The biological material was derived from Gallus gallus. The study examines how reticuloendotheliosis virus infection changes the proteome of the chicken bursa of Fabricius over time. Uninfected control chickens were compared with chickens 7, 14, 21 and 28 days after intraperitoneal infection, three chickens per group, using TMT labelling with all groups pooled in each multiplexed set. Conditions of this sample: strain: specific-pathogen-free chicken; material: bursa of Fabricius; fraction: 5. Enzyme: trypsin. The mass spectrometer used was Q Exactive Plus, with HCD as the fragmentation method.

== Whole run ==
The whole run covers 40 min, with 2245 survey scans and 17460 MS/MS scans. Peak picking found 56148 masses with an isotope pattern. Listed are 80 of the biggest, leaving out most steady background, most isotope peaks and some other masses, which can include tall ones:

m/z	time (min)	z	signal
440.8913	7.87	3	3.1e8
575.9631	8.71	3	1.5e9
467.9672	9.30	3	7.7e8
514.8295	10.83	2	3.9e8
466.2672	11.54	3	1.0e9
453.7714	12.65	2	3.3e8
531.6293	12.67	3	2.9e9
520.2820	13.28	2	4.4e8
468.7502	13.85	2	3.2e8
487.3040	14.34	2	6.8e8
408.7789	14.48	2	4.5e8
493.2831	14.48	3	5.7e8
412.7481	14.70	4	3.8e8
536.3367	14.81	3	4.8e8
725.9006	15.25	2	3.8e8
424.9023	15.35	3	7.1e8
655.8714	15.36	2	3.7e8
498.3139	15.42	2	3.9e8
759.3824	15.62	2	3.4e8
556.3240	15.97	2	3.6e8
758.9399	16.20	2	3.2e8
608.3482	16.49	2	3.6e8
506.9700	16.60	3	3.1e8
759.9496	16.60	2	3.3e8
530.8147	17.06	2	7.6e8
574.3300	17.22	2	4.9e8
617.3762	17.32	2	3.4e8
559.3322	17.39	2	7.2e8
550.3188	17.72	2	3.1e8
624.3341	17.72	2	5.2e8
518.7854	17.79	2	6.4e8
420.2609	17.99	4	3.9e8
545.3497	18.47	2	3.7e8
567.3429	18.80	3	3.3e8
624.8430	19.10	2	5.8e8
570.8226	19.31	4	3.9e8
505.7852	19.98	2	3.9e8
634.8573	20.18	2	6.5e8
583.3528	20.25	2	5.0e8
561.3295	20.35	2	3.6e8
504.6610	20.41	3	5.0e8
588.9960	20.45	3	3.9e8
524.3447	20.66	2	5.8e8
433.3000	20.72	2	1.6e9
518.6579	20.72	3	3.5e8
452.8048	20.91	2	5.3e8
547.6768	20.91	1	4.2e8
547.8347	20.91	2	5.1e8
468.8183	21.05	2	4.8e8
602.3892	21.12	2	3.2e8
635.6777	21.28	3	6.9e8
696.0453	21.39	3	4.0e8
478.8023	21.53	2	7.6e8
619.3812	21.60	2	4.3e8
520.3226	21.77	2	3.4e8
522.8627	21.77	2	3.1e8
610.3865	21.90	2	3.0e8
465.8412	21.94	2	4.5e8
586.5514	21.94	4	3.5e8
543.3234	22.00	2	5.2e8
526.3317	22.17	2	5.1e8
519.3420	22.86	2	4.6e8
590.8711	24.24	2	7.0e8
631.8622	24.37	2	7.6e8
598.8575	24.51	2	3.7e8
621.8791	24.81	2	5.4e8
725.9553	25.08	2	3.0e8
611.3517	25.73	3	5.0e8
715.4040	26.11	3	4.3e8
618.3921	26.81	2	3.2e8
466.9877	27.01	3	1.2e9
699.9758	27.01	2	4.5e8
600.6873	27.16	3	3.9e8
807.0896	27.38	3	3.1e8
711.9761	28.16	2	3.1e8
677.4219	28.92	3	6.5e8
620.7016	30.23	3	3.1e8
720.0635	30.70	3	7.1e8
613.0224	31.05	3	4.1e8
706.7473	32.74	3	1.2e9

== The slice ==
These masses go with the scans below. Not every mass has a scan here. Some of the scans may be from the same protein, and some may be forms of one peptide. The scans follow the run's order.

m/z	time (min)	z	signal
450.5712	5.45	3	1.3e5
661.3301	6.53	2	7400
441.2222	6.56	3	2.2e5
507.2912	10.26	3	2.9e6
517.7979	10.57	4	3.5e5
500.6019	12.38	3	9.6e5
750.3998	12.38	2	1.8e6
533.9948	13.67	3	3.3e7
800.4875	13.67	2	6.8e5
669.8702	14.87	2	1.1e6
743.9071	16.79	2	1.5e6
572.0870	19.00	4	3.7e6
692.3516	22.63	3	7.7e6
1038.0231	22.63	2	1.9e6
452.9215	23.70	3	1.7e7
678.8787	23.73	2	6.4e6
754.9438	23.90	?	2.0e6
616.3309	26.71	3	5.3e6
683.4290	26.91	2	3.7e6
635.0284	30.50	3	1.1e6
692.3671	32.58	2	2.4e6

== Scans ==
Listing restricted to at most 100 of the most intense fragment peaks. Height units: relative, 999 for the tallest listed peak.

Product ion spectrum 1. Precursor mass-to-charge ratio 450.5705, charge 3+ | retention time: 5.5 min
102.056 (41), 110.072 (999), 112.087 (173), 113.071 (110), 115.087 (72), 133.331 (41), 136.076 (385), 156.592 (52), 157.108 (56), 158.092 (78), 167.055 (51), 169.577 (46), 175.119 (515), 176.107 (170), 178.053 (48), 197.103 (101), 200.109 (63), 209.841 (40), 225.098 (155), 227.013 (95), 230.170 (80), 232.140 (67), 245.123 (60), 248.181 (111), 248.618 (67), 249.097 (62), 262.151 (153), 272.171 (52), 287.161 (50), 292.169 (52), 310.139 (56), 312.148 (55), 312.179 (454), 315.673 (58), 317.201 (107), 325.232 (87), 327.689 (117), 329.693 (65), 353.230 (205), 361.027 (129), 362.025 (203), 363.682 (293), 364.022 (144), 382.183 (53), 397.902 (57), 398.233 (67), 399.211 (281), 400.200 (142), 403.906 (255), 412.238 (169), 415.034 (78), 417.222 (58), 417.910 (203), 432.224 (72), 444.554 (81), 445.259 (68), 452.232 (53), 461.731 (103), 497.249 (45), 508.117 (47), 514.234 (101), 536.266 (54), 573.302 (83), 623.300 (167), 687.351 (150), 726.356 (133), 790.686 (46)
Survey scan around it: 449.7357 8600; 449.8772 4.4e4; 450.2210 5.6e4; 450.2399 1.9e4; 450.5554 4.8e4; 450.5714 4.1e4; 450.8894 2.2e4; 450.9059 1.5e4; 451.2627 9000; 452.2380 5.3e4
Best hit: no confident match

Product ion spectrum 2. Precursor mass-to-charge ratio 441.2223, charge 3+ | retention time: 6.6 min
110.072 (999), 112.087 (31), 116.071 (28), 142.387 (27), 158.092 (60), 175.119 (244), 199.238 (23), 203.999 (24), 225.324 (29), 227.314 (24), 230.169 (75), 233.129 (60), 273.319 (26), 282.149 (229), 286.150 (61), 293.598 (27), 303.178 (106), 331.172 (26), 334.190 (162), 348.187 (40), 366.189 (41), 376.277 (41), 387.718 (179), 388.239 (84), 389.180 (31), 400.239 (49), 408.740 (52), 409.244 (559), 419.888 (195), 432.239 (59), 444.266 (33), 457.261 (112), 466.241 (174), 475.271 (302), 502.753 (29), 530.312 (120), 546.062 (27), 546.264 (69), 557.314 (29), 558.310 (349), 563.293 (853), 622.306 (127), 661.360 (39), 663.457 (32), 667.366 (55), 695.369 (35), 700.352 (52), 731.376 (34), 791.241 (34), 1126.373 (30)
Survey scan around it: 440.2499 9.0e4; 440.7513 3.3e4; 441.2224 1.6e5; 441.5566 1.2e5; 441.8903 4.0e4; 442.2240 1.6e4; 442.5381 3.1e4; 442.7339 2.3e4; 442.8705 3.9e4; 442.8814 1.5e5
Best hit: (+229.16)-SASM(+15.99)HPYQR 0.99
Identified fragments:
m/z 110.07: immonium H
m/z 563.29: y4
m/z 558.31: b4-CH4SO
m/z 475.27: b3
m/z 175.12: y1
m/z 282.15: y4^2
m/z 419.89: parent-CH4SO^3
m/z 466.24: y3
m/z 622.31: b4
m/z 457.26: b3-H2O
m/z 303.18: y2
m/z 388.24: b2
m/z 230.17: whole tag
m/z 546.26: y4-NH3
m/z 286.15: y2-NH3
m/z 158.09: y1-NH3
m/z 700.35: y5
m/z 695.37: b5-CH4SO
m/z 389.18: PYQ internal
m/z 112.09: immonium R-NH3

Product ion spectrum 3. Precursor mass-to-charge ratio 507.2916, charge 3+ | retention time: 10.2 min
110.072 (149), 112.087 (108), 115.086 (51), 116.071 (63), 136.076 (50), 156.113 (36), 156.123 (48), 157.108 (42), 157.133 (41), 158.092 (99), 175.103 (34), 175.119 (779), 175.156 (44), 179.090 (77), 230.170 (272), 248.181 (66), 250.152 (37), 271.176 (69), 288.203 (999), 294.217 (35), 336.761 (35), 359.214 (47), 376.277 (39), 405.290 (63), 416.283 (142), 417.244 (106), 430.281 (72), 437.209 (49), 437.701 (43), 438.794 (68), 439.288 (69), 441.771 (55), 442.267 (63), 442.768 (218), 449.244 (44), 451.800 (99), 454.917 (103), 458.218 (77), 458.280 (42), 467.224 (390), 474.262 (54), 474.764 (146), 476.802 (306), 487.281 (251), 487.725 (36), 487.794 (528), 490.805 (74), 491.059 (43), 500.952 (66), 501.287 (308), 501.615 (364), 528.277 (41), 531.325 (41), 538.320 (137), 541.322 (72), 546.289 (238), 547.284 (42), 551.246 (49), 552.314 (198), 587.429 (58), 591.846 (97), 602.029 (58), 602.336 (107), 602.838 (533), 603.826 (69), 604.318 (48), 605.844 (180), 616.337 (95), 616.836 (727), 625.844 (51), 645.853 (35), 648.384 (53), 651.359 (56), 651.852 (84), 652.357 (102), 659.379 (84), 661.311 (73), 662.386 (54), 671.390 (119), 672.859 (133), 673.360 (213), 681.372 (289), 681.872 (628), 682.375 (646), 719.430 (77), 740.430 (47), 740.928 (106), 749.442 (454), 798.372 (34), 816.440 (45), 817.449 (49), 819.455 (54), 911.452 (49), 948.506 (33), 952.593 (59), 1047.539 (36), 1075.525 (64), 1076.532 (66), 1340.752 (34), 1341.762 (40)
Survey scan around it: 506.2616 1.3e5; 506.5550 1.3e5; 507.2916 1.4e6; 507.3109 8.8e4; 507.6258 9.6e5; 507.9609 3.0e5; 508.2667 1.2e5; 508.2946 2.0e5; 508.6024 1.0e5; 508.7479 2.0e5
Best hit: unassigned

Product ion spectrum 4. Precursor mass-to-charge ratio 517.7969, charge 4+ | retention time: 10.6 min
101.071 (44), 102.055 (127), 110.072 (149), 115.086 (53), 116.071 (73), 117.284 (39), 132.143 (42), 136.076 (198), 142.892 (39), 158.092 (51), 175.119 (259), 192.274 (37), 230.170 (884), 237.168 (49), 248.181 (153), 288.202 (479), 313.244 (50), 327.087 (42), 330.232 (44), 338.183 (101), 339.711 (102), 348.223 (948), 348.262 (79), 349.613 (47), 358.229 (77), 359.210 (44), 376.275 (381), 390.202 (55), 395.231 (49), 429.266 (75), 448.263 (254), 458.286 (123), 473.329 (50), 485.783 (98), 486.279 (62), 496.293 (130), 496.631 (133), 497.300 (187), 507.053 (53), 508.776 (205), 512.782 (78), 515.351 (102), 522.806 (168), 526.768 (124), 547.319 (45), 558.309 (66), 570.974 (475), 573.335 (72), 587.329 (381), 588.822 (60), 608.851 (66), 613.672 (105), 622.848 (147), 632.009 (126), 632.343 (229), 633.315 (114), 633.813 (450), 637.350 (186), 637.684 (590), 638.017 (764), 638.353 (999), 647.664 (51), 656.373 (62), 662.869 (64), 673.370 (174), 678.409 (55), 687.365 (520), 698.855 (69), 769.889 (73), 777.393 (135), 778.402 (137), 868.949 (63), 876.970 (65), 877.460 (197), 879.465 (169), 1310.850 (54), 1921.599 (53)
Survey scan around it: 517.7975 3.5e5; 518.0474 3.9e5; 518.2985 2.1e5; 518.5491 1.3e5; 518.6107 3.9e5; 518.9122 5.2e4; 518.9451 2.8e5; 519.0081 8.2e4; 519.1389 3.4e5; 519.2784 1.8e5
Best hit: (+229.16)-QAEK(+229.16)EEAEYRK(+229.16) 0.99
Identified fragments:
m/z 348.22: y3^2
m/z 230.17: whole tag
m/z 687.37: b8^2
m/z 587.33: b6^2
m/z 376.28: y1
m/z 448.26: y5^2
m/z 136.08: immonium Y
m/z 522.81: b5^2
m/z 622.85: b7^2
m/z 102.06: immonium E
m/z 458.29: b4^2
m/z 339.71: y3-NH3^2
m/z 515.35: y2-NH3
m/z 512.78: y6^2
m/z 358.23: b1
m/z 429.27: b2
m/z 558.31: b3
m/z 678.41: y3-NH3
m/z 101.07: immonium Q
m/z 330.23: a1

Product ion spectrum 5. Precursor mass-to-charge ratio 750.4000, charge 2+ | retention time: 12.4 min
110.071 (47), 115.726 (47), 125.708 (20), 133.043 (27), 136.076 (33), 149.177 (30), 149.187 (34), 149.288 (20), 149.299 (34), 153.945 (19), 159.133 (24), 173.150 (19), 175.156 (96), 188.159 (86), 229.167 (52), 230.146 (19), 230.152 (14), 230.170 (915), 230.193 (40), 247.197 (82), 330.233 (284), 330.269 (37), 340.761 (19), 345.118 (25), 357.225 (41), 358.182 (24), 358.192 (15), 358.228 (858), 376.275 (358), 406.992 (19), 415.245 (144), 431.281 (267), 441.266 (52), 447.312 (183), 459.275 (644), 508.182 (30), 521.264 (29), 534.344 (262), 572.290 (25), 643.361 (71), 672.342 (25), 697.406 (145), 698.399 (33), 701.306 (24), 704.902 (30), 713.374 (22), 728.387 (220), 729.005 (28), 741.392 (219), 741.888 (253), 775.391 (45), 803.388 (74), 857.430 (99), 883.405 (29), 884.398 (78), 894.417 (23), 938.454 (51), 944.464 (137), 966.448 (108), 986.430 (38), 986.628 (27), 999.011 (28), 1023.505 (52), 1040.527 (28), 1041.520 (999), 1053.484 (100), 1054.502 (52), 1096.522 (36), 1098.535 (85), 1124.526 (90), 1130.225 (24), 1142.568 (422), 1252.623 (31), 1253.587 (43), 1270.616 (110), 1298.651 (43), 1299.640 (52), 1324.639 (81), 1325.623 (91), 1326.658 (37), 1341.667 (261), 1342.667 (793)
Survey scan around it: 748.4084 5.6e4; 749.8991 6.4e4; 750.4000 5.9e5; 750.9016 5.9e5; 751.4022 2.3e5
Best hit: (+229.16)-QTPSC(+57.02)YSAK(+229.16) 0.99
Identified fragments:
m/z 1041.52: y7
m/z 230.17: whole tag
m/z 358.23: b1
m/z 459.28: b2
m/z 1142.57: y8
m/z 376.28: y1
m/z 330.23: a1
m/z 431.28: a2
m/z 534.34: y3
m/z 741.89: parent-NH3^2
m/z 741.39: parent-H2O^2
m/z 447.31: y2
m/z 697.41: y4
m/z 944.46: y6
m/z 966.45: b6
m/z 1053.48: b7
m/z 857.43: y5
m/z 1124.53: b8
m/z 803.39: b5
m/z 643.36: b4
m/z 441.27: b2-H2O
m/z 1023.51: y7-H2O
m/z 938.45: a6
m/z 775.39: a5
m/z 1096.52: a8
m/z 136.08: immonium Y
m/z 508.18: PSC(+57.02)Y internal
m/z 521.26: y7^2
m/z 133.04: immonium C(cam)

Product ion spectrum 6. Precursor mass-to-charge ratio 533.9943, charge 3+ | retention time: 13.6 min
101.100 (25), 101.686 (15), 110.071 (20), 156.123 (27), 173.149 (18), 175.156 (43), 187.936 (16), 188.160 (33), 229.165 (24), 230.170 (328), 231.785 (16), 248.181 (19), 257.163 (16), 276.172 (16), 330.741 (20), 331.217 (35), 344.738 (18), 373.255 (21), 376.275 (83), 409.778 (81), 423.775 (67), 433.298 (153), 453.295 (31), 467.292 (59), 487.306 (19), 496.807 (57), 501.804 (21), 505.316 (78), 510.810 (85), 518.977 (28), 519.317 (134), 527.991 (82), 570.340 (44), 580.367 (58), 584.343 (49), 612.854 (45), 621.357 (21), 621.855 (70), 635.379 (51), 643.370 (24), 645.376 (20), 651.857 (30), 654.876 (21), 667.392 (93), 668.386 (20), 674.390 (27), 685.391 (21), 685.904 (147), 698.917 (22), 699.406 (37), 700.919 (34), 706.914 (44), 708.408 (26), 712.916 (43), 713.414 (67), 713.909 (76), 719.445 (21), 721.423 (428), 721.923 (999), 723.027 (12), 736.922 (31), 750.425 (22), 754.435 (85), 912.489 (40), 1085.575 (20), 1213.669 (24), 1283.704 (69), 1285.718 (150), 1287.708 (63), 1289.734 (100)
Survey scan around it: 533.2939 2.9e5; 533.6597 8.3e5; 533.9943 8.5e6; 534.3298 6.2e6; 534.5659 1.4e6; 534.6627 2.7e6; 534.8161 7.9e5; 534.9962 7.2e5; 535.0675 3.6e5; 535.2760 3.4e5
Best hit: (+229.16)-TK(+229.16)GTSSFGK(+229.16) 0.99
Identified fragments:
m/z 230.17: whole tag
m/z 433.30: y2
m/z 667.39: y4
m/z 754.44: y5
m/z 510.81: b6^2
m/z 376.28: y1
m/z 527.99: parent-H2O^3
m/z 423.78: b4^2
m/z 467.29: b5^2
m/z 580.37: y3
m/z 635.38: y8^2
m/z 584.34: b7^2
m/z 612.85: b8^2
m/z 912.49: y7
m/z 331.22: b1
m/z 501.80: b6-H2O^2
m/z 373.26: b3^2
m/z 344.74: b2^2

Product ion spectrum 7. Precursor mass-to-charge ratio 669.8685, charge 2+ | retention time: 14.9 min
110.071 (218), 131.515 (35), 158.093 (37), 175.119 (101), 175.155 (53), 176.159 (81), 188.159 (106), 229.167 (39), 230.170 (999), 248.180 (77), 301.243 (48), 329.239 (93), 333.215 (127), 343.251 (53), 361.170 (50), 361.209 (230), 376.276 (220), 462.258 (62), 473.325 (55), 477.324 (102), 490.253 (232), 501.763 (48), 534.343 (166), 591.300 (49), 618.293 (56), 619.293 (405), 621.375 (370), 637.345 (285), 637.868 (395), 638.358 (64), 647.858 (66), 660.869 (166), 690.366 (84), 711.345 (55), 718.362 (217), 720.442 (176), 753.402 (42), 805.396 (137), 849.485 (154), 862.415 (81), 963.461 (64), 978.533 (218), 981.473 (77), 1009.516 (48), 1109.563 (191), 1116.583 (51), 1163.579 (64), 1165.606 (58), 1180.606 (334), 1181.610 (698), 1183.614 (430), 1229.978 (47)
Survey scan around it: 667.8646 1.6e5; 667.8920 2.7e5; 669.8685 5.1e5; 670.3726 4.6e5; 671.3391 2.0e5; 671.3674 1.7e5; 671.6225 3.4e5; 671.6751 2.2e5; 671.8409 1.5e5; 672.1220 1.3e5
Best hit: (+229.16)-MEEVSGTK(+229.16) 0.99
Identified fragments:
m/z 230.17: whole tag
m/z 619.29: b3
m/z 621.38: y4
m/z 490.25: b2
m/z 361.21: b1
m/z 376.28: y1
m/z 978.53: y7
m/z 718.36: b4
m/z 720.44: y5
m/z 660.87: parent-H2O^2
m/z 534.34: y3
m/z 849.49: y6
m/z 805.40: b5
m/z 333.22: a1
m/z 477.32: y2
m/z 690.37: a4
m/z 862.42: b6
m/z 963.46: b7
m/z 462.26: a2
m/z 591.30: a3

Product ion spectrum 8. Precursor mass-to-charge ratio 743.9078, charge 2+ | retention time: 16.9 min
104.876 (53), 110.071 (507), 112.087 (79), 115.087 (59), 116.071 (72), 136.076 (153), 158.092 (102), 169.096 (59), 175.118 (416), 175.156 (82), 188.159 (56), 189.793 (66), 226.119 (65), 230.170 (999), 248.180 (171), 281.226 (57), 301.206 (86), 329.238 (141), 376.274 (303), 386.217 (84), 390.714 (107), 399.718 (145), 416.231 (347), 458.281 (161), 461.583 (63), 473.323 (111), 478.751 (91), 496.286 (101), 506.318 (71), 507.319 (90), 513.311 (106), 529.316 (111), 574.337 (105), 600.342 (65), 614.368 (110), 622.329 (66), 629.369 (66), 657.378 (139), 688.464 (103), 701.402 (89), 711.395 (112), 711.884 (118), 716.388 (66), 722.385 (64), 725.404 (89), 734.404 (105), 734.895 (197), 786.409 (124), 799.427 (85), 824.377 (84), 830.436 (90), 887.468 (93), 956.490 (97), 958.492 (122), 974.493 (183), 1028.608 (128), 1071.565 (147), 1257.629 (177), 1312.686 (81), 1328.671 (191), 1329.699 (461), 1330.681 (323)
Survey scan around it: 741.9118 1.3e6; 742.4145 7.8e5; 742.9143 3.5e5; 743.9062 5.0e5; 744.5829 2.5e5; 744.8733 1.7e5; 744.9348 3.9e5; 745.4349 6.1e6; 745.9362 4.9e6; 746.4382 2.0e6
Best hit: (+229.16)-ADLQETSPLQR 0.99
Identified fragments:
m/z 230.17: whole tag
m/z 175.12: y1
m/z 416.23: b2
m/z 734.90: parent-H2O^2
m/z 974.49: b7
m/z 1071.57: b8
m/z 657.38: b4
m/z 786.41: b5
m/z 958.49: y8
m/z 529.32: b3
m/z 513.31: y4
m/z 158.09: y1-NH3
m/z 496.29: y4-NH3
m/z 956.49: b7-H2O
m/z 887.47: b6
m/z 830.44: y7
m/z 701.40: y6
m/z 301.21: b1
m/z 1312.69: b10
m/z 112.09: immonium R-NH3
m/z 600.34: y5

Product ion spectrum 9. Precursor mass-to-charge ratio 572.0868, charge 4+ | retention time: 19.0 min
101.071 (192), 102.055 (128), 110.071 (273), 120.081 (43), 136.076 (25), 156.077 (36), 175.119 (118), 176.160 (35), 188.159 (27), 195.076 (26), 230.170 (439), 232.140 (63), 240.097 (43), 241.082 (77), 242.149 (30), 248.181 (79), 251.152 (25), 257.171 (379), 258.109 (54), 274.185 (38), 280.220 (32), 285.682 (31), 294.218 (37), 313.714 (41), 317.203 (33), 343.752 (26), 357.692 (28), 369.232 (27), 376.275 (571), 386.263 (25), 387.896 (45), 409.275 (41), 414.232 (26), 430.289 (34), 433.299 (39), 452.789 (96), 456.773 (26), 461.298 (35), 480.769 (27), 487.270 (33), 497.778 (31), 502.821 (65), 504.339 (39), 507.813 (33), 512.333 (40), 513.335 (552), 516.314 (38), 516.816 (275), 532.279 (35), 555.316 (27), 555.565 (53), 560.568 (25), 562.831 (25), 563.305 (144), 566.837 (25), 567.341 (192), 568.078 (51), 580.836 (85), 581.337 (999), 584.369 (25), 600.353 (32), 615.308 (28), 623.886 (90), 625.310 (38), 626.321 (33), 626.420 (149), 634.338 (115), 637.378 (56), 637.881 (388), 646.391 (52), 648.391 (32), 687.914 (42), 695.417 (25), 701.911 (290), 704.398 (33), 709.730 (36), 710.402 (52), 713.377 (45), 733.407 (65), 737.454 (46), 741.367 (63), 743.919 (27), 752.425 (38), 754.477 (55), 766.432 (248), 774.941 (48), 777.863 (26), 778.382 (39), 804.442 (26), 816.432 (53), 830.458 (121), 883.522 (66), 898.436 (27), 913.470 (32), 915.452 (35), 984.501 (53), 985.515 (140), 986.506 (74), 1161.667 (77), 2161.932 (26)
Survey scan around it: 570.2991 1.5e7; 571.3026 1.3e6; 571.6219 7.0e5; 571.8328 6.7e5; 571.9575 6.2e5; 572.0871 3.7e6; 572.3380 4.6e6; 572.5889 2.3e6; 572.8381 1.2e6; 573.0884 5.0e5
Best hit: (+229.16)-K(+229.16)VMSQEIQEQLHK(+229.16) 0.99
Identified fragments:
m/z 581.34: b6^2
m/z 376.28: y1
m/z 513.34: y2
m/z 230.17: whole tag
m/z 637.88: b7^2
m/z 257.17: y2^2
m/z 701.91: b8^2
m/z 516.82: b5^2
m/z 110.07: immonium H
m/z 766.43: b9^2
m/z 101.07: immonium Q
m/z 626.42: y3
m/z 102.06: immonium E
m/z 830.46: b10^2
m/z 452.79: b4^2
m/z 1161.67: b6
m/z 883.52: y5
m/z 754.48: y4
m/z 258.11: QE internal
m/z 737.45: y4-NH3
m/z 240.10: QE-H2O internal
m/z 409.28: b3^2
m/z 313.71: y3^2
m/z 294.22: b1^2
m/z 507.81: b5-H2O^2
m/z 497.78: y6-NH3^2
m/z 242.15: IQ internal
m/z 369.23: y4-NH3^2
m/z 343.75: b2^2
m/z 251.15: LH internal
m/z 562.83: y7^2

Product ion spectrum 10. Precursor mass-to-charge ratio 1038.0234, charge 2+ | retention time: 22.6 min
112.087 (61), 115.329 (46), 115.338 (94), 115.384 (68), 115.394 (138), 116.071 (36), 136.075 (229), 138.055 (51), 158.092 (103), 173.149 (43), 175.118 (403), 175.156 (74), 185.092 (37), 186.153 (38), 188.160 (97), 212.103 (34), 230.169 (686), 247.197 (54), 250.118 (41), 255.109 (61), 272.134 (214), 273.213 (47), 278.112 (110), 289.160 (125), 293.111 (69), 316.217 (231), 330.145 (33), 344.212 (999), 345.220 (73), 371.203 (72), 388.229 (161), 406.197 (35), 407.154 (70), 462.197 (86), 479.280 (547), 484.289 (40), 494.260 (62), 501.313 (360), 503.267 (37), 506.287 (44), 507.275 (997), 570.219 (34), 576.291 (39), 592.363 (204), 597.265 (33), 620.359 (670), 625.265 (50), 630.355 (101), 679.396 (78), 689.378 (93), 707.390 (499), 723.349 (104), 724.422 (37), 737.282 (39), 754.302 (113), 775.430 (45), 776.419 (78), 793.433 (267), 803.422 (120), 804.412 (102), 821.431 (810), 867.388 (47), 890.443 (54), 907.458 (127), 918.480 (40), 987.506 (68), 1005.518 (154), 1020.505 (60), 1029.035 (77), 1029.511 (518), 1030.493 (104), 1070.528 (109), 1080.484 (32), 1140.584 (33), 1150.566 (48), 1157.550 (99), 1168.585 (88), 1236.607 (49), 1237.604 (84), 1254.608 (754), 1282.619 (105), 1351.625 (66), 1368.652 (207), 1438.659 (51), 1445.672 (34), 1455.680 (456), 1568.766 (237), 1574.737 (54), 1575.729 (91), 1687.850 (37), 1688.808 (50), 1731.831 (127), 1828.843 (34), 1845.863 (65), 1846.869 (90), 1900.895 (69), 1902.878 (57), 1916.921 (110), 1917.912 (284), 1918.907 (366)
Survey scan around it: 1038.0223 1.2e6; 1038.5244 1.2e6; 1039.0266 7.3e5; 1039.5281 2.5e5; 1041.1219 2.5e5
Best hit: (+229.16)-NYLSNPSYNYEIVNR 0.99
Identified fragments:
m/z 344.21: b1
m/z 507.28: b2
m/z 821.43: b5
m/z 1254.61: y10
m/z 230.17: whole tag
m/z 620.36: b3
m/z 479.28: a2
m/z 1029.51: parent-NH3^2
m/z 707.39: b4
m/z 1455.68: y12
m/z 175.12: y1
m/z 501.31: y4
m/z 793.43: a5
m/z 1568.77: y13
m/z 316.22: a1
m/z 136.08: immonium Y
m/z 272.13: y2-NH3
m/z 1368.65: y11
m/z 592.36: a3
m/z 388.23: y3
m/z 1005.52: b7
m/z 1731.83: y14
m/z 907.46: y7
m/z 289.16: y2
m/z 803.42: b5-H2O
m/z 754.30: PSYNYE internal
m/z 278.11: YN internal
m/z 1070.53: y8
m/z 1282.62: b9
m/z 158.09: y1-NH3
m/z 804.41: b5-NH3
m/z 630.36: y5
m/z 1157.55: y9
m/z 689.38: b4-H2O
m/z 1575.73: b11+i
m/z 1168.59: b8
m/z 462.20: NPSY internal
m/z 679.40: a4
m/z 371.20: y3-NH3
m/z 407.15: NYE internal
m/z 293.11: YE internal
m/z 987.51: b7-H2O
m/z 1351.63: y11-NH3
m/z 112.09: immonium R-NH3
m/z 1574.74: b11
m/z 1438.66: y12-NH3
m/z 1236.61: y10-H2O
m/z 1150.57: b8-H2O
m/z 250.12: YN-CO internal
m/z 484.29: y4-NH3
m/z 918.48: b6
m/z 185.09: PS internal
m/z 406.20: YEI internal
m/z 212.10: NP internal
m/z 570.22: YNYE internal
m/z 1140.58: a8

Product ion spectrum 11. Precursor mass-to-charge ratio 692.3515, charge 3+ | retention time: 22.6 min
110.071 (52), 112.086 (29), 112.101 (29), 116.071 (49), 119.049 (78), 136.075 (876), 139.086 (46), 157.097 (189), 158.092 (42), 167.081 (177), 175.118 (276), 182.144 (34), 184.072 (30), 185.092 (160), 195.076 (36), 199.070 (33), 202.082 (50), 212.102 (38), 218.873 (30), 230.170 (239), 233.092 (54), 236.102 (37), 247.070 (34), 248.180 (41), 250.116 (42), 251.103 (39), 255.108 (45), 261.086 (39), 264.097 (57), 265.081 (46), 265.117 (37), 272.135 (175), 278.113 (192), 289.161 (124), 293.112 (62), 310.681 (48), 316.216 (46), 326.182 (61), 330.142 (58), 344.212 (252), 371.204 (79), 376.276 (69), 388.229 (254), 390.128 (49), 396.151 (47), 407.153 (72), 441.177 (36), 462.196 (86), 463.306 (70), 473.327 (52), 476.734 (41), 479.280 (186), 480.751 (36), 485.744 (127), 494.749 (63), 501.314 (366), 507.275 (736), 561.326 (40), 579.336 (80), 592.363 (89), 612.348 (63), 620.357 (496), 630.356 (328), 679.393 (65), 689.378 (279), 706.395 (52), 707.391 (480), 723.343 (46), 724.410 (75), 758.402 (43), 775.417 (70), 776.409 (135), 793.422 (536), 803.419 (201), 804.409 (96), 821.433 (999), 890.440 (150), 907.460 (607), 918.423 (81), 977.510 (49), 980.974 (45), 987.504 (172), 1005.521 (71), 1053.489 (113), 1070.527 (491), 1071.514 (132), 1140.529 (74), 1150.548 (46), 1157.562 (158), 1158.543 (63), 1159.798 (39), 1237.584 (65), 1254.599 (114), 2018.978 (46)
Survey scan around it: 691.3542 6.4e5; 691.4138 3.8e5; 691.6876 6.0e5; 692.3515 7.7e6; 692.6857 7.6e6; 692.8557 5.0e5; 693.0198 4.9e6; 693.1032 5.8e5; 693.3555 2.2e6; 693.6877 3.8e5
Same neutral mass as scan 10, in a different charge state and at about the same time. Recurring here: scan 10's y2, y3, y4, y5, y7, y8, y9 and y10.
Best hit: (+229.16)-NYLSNPSYNYEIVNR 0.99
Identified fragments:
m/z 821.43: b5
m/z 136.08: immonium Y
m/z 507.28: b2
m/z 907.46: y7
m/z 793.42: y6
m/z 620.36: b3
m/z 1070.53: y8
m/z 707.39: b4
m/z 501.31: y4
m/z 630.36: y5
m/z 689.38: b4-H2O
m/z 175.12: y1
m/z 388.23: y3
m/z 344.21: b1
m/z 230.17: whole tag
m/z 803.42: b5-H2O
m/z 278.11: YN internal
m/z 157.10: PS-CO internal
m/z 479.28: a2
m/z 167.08: PS-H2O internal
m/z 272.14: y2-NH3
m/z 987.50: b7-H2O
m/z 185.09: PS internal
m/z 1157.56: y9
m/z 890.44: y7-NH3
m/z 289.16: y2
m/z 1254.60: y10
m/z 1053.49: y8-NH3
m/z 804.41: b5-NH3
m/z 592.36: a3
m/z 462.20: NPSY internal
m/z 371.20: y3-NH3
m/z 1140.53: y9-NH3
m/z 407.15: NYE internal
m/z 1005.52: b7
m/z 1237.58: y10-NH3
m/z 679.39: a4
m/z 612.35: y5-H2O
m/z 293.11: YE internal
m/z 233.09: SY-H2O internal
m/z 202.08: SN internal
m/z 316.22: a1
m/z 250.12: YN-CO internal
m/z 158.09: y1-NH3
m/z 251.10: SY internal
m/z 212.10: NP internal
m/z 265.12: YE-CO internal
m/z 441.18: YNY internal
m/z 184.07: SN-H2O internal
m/z 112.09: immonium R-NH3

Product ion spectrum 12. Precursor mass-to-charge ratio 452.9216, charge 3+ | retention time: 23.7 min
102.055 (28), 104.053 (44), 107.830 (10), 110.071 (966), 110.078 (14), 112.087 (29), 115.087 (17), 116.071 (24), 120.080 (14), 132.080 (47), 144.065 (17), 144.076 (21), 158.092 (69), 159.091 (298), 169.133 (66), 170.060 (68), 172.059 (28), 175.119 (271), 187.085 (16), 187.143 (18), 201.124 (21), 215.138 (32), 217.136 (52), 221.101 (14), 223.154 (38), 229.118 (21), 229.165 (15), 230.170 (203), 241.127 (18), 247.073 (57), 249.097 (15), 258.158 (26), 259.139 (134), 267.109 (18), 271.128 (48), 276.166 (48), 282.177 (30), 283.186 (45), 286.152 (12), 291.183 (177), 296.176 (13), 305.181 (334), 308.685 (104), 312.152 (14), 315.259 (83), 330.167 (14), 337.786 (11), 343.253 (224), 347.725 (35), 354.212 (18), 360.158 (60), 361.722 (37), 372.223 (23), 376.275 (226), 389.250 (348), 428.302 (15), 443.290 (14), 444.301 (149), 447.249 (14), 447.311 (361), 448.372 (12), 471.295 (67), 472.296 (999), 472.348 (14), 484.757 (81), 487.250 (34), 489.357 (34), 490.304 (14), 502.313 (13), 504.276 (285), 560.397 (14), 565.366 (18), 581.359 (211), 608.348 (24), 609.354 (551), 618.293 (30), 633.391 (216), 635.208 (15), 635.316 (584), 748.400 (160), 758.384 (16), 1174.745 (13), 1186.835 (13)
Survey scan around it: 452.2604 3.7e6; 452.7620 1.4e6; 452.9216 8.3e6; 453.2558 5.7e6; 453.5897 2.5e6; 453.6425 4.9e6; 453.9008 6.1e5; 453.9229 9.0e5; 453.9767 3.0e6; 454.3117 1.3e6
Best hit: (+229.16)-LEHIMDLTR 0.99
Identified fragments:
m/z 472.30: b2
m/z 110.07: immonium H
m/z 635.32: y5
m/z 609.35: b3
m/z 389.25: y3
m/z 305.18: b3^2
m/z 504.28: y4
m/z 175.12: y1
m/z 343.25: b1
m/z 581.36: a3
m/z 230.17: whole tag
m/z 748.40: y6
m/z 444.30: a2
m/z 259.14: y2-NH3
m/z 315.26: a1
m/z 484.76: b6^2
m/z 158.09: y1-NH3
m/z 360.16: IMD internal
m/z 247.07: MD internal
m/z 276.17: y2
m/z 104.05: immonium M
m/z 361.72: b4^2
m/z 487.25: y4-NH3
m/z 215.14: LT internal
m/z 618.29: y5-NH3
m/z 112.09: immonium R-NH3
m/z 102.06: immonium E
m/z 258.16: y2-H2O
m/z 372.22: y3-NH3
m/z 229.12: DL internal
m/z 201.12: DL-CO internal
m/z 187.14: LT-CO internal
m/z 267.11: EH internal
m/z 249.10: EH-H2O internal
m/z 312.15: DLT-H2O internal
m/z 447.25: parent-NH3^3
m/z 330.17: DLT internal
m/z 296.18: b3-H2O^2

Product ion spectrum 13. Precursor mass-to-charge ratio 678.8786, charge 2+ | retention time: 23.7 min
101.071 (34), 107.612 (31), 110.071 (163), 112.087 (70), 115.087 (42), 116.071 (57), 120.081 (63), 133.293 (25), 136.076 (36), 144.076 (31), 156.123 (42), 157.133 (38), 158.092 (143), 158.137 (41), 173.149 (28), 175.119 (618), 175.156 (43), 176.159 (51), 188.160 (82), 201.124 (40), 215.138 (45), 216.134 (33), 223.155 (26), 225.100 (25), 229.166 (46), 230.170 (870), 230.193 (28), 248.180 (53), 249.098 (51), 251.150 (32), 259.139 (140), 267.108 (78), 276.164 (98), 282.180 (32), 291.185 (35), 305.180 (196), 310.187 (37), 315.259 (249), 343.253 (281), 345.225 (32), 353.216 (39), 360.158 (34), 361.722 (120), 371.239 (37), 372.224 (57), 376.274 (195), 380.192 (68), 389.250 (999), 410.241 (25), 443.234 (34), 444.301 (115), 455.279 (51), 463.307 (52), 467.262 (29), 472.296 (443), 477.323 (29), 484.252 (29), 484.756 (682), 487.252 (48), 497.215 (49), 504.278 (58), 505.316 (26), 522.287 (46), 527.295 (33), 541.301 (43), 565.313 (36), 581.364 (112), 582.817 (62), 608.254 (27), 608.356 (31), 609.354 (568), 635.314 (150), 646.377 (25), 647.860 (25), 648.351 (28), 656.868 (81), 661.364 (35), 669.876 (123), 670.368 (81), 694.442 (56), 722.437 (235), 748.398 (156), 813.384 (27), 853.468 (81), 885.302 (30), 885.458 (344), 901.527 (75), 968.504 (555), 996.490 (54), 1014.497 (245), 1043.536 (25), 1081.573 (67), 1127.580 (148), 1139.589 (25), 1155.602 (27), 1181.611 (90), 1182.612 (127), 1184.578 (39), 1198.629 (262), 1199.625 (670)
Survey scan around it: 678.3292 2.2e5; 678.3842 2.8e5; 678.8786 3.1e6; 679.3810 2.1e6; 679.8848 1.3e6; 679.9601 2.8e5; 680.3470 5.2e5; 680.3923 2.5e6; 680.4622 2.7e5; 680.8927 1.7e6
Same neutral mass as scan 12, in a different charge state and at about the same time. The peaks in common include that scan's b4^2, b6^2, y1, y2, y3, y4, y5 and y6.
Best hit: (+229.16)-LEHIMDLTR 0.99
Identified fragments:
m/z 389.25: y3
m/z 230.17: whole tag
m/z 484.76: b6^2
m/z 175.12: y1
m/z 609.35: b3
m/z 968.50: b6
m/z 472.30: b2
m/z 885.46: y7
m/z 343.25: b1
m/z 315.26: a1
m/z 1014.50: y8
m/z 722.44: b4
m/z 110.07: immonium H
m/z 748.40: y6
m/z 635.31: y5
m/z 158.09: y1-NH3
m/z 259.14: y2-NH3
m/z 669.88: parent-H2O^2
m/z 361.72: b4^2
m/z 444.30: a2
m/z 581.36: a3
m/z 276.16: y2
m/z 670.37: parent-NH3^2
m/z 267.11: EH internal
m/z 112.09: immonium R-NH3
m/z 380.19: EHI internal
m/z 582.82: b8-H2O^2
m/z 504.28: y4
m/z 372.22: y3-NH3
m/z 694.44: a4
m/z 996.49: y8-H2O
m/z 249.10: EH-H2O internal
m/z 497.22: HIMD internal
m/z 487.25: y4-NH3
m/z 215.14: LT internal
m/z 541.30: b7^2
m/z 371.24: y3-H2O
m/z 443.23: y7^2
m/z 360.16: IMD internal
m/z 251.15: HI internal
m/z 223.16: HI-CO internal

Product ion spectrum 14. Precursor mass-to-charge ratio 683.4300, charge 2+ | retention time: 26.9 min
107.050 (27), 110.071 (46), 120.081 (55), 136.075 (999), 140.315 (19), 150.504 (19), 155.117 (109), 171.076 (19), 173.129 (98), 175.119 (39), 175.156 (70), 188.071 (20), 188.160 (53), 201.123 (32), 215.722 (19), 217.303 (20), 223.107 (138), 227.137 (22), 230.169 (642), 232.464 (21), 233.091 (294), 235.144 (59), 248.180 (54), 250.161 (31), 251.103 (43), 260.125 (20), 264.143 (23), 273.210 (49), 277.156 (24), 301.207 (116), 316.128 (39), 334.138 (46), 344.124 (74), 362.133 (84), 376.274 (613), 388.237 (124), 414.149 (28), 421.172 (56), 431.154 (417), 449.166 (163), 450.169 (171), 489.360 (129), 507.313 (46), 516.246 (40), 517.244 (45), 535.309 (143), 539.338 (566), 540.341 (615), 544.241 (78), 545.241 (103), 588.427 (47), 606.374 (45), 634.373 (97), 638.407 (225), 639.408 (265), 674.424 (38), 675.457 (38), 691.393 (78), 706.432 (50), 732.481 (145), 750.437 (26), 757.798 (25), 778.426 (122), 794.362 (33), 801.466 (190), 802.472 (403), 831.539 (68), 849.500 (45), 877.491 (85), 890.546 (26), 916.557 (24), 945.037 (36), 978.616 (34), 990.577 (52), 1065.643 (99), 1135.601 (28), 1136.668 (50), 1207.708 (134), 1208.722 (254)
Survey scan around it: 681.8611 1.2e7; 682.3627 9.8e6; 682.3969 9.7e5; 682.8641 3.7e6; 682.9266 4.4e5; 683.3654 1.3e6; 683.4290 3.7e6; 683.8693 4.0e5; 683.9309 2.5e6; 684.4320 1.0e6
Best hit: (+229.16)-ASFVGSVLK(+229.16) 0.99
Identified fragments:
m/z 230.17: whole tag
m/z 376.27: y1
m/z 732.48: y5
m/z 535.31: b3
m/z 489.36: y2
m/z 388.24: b2
m/z 778.43: b6
m/z 301.21: b1
m/z 1065.64: y8
m/z 634.37: b4
m/z 877.49: b7
m/z 691.39: b5
m/z 831.54: y6
m/z 120.08: immonium F
m/z 990.58: b8
m/z 273.21: a1
m/z 588.43: y3
m/z 507.31: a3
m/z 849.50: a7
m/z 606.37: a4
m/z 675.46: y4
m/z 674.42: parent-H2O^2
m/z 978.62: y7
m/z 750.44: a6

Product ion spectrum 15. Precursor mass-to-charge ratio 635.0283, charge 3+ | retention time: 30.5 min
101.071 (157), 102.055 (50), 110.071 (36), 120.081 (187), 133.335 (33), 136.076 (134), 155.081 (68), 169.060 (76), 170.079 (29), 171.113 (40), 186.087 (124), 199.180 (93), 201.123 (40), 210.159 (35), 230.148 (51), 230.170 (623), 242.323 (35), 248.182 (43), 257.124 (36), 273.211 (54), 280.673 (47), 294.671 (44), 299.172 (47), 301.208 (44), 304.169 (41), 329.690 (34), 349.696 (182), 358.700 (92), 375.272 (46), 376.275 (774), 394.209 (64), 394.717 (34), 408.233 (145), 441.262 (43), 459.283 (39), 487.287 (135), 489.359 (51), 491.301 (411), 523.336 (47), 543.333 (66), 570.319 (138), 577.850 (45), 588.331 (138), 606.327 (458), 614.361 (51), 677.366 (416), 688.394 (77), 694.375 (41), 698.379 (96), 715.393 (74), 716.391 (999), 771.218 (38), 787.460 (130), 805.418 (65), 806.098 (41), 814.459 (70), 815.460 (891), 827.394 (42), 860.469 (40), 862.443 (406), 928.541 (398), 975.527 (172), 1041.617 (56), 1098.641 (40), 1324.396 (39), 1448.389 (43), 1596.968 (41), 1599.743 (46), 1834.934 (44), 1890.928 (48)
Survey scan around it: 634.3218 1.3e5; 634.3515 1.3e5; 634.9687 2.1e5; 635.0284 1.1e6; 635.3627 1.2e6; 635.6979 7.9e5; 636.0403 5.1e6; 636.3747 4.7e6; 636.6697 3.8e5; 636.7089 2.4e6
Best hit: (+229.16)-AWTQVLLGQADDK(+229.16) 0.99
Identified fragments:
m/z 716.39: b4
m/z 815.46: b5
m/z 376.28: y1
m/z 230.17: whole tag
m/z 606.33: y3
m/z 677.37: y4
m/z 491.30: y2
m/z 862.44: y6
m/z 928.54: b6
m/z 975.53: y7
m/z 101.07: immonium Q
m/z 588.33: b3
m/z 570.32: b3-H2O
m/z 487.29: b2
m/z 787.46: a5
m/z 186.09: GQ internal
m/z 698.38: b4-H2O
m/z 688.39: a4
m/z 805.42: y5
m/z 394.21: y5-H2O^2
m/z 1041.62: b7
m/z 273.21: a1
m/z 299.17: LGQ internal
m/z 301.21: b1
m/z 1098.64: b8
m/z 171.11: LG internal
m/z 257.12: GQA internal

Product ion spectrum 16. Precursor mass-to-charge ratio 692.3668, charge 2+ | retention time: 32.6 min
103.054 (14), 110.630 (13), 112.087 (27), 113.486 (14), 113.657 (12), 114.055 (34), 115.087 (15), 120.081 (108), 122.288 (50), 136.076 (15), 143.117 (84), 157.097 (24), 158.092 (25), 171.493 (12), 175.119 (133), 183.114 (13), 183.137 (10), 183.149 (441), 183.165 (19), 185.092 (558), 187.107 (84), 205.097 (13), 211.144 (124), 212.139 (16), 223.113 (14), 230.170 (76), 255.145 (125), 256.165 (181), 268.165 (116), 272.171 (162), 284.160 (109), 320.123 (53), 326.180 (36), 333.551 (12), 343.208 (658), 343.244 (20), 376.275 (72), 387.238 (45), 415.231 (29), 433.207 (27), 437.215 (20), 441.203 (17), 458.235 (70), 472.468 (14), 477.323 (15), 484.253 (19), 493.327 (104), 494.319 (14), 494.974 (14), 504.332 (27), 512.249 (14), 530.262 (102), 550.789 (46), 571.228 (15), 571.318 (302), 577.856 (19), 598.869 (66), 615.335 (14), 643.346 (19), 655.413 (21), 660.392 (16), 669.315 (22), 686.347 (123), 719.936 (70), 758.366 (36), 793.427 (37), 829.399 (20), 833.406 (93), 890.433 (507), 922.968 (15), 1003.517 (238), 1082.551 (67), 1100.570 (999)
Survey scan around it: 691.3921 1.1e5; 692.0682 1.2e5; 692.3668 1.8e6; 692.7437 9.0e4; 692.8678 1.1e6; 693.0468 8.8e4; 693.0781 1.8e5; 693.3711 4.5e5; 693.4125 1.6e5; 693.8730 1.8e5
Best hit: (+42.01)-AAVPLGFDIDAPR 0.99
Identified fragments:
m/z 1100.57: y10
m/z 343.21: y3
m/z 185.09: b2
m/z 890.43: y8
m/z 183.15: PL-CO internal
m/z 571.32: y5
m/z 1003.52: y9
m/z 256.17: a3
m/z 272.17: y2
m/z 175.12: y1
m/z 255.15: y2-NH3
m/z 211.14: PL internal
m/z 686.35: y6
m/z 268.17: AVP internal
m/z 284.16: b3
m/z 120.08: immonium F
m/z 530.26: PLGFD internal
m/z 833.41: y7
m/z 458.24: y4
m/z 1082.55: y10-H2O
m/z 320.12: GFD internal
m/z 550.79: y10^2
m/z 326.18: y3-NH3
m/z 114.06: b1
m/z 415.23: PLGF internal
m/z 433.21: LGFD internal
m/z 112.09: immonium R-NH3
m/z 158.09: y1-NH3
m/z 157.10: a2
m/z 669.32: y6-NH3
m/z 643.35: PLGFDI internal
m/z 205.10: GF internal

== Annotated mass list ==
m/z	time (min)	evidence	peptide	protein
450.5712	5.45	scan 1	unknown	-
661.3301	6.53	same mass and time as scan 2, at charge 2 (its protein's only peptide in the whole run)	(+229.16)-SASM(+15.99)HPYQR	MED8 (rests on one peptide)
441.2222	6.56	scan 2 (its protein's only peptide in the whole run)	(+229.16)-SASM(+15.99)HPYQR	MED8 (rests on one peptide)
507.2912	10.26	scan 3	unknown	-
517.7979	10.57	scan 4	(+229.16)-QAEK(+229.16)EEAEYRK(+229.16)	IGF-1R
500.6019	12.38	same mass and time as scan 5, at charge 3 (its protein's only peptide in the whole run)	(+229.16)-QTPSC(+57.02)YSAK(+229.16)	RIOK1 (rests on one peptide)
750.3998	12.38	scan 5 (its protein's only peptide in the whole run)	(+229.16)-QTPSC(+57.02)YSAK(+229.16)	RIOK1 (rests on one peptide)
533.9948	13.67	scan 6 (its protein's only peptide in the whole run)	(+229.16)-TK(+229.16)GTSSFGK(+229.16)	RPL37 (rests on one peptide)
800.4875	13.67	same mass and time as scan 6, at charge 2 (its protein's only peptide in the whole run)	(+229.16)-TK(+229.16)GTSSFGK(+229.16)	RPL37 (rests on one peptide)
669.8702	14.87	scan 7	(+229.16)-MEEVSGTK(+229.16)	IGF-1R
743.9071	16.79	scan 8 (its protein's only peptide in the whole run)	(+229.16)-ADLQETSPLQR	Ricin B lectin domain-containing protein (A0A8V0YK66) (rests on one peptide)
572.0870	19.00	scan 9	(+229.16)-K(+229.16)VMSQEIQEQLHK(+229.16)	DYNC1H1
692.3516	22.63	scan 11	(+229.16)-NYLSNPSYNYEIVNR	DYNC1H1
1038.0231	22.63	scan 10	(+229.16)-NYLSNPSYNYEIVNR	DYNC1H1
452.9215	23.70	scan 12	(+229.16)-LEHIMDLTR	DYNC1H1
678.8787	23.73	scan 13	(+229.16)-LEHIMDLTR	DYNC1H1
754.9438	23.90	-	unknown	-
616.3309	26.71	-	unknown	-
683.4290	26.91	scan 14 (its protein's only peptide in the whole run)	(+229.16)-ASFVGSVLK(+229.16)	SPAG5 (rests on one peptide)
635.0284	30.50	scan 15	(+229.16)-AWTQVLLGQADDK(+229.16)	DYNC1H1
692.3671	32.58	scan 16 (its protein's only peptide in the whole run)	(+42.01)-AAVPLGFDIDAPR	SFXN2 (rests on one peptide)

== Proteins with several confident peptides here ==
- Scans 4 and 7: 2 peptides of Tyrosine-protein kinase receptor (IGF-1R, M1SQS2). These scans cover residues 461-468 and 709-719 of its 1363 residues.
- Scans 9, 10, 11, 12, 13 and 15: 4 peptides of Dynein heavy chain, cytosolic (DYNC1H1, F1NKL4). These scans cover residues 927-939, 2449-2457, 3260-3272 and 3376-3390 of its 4652 residues.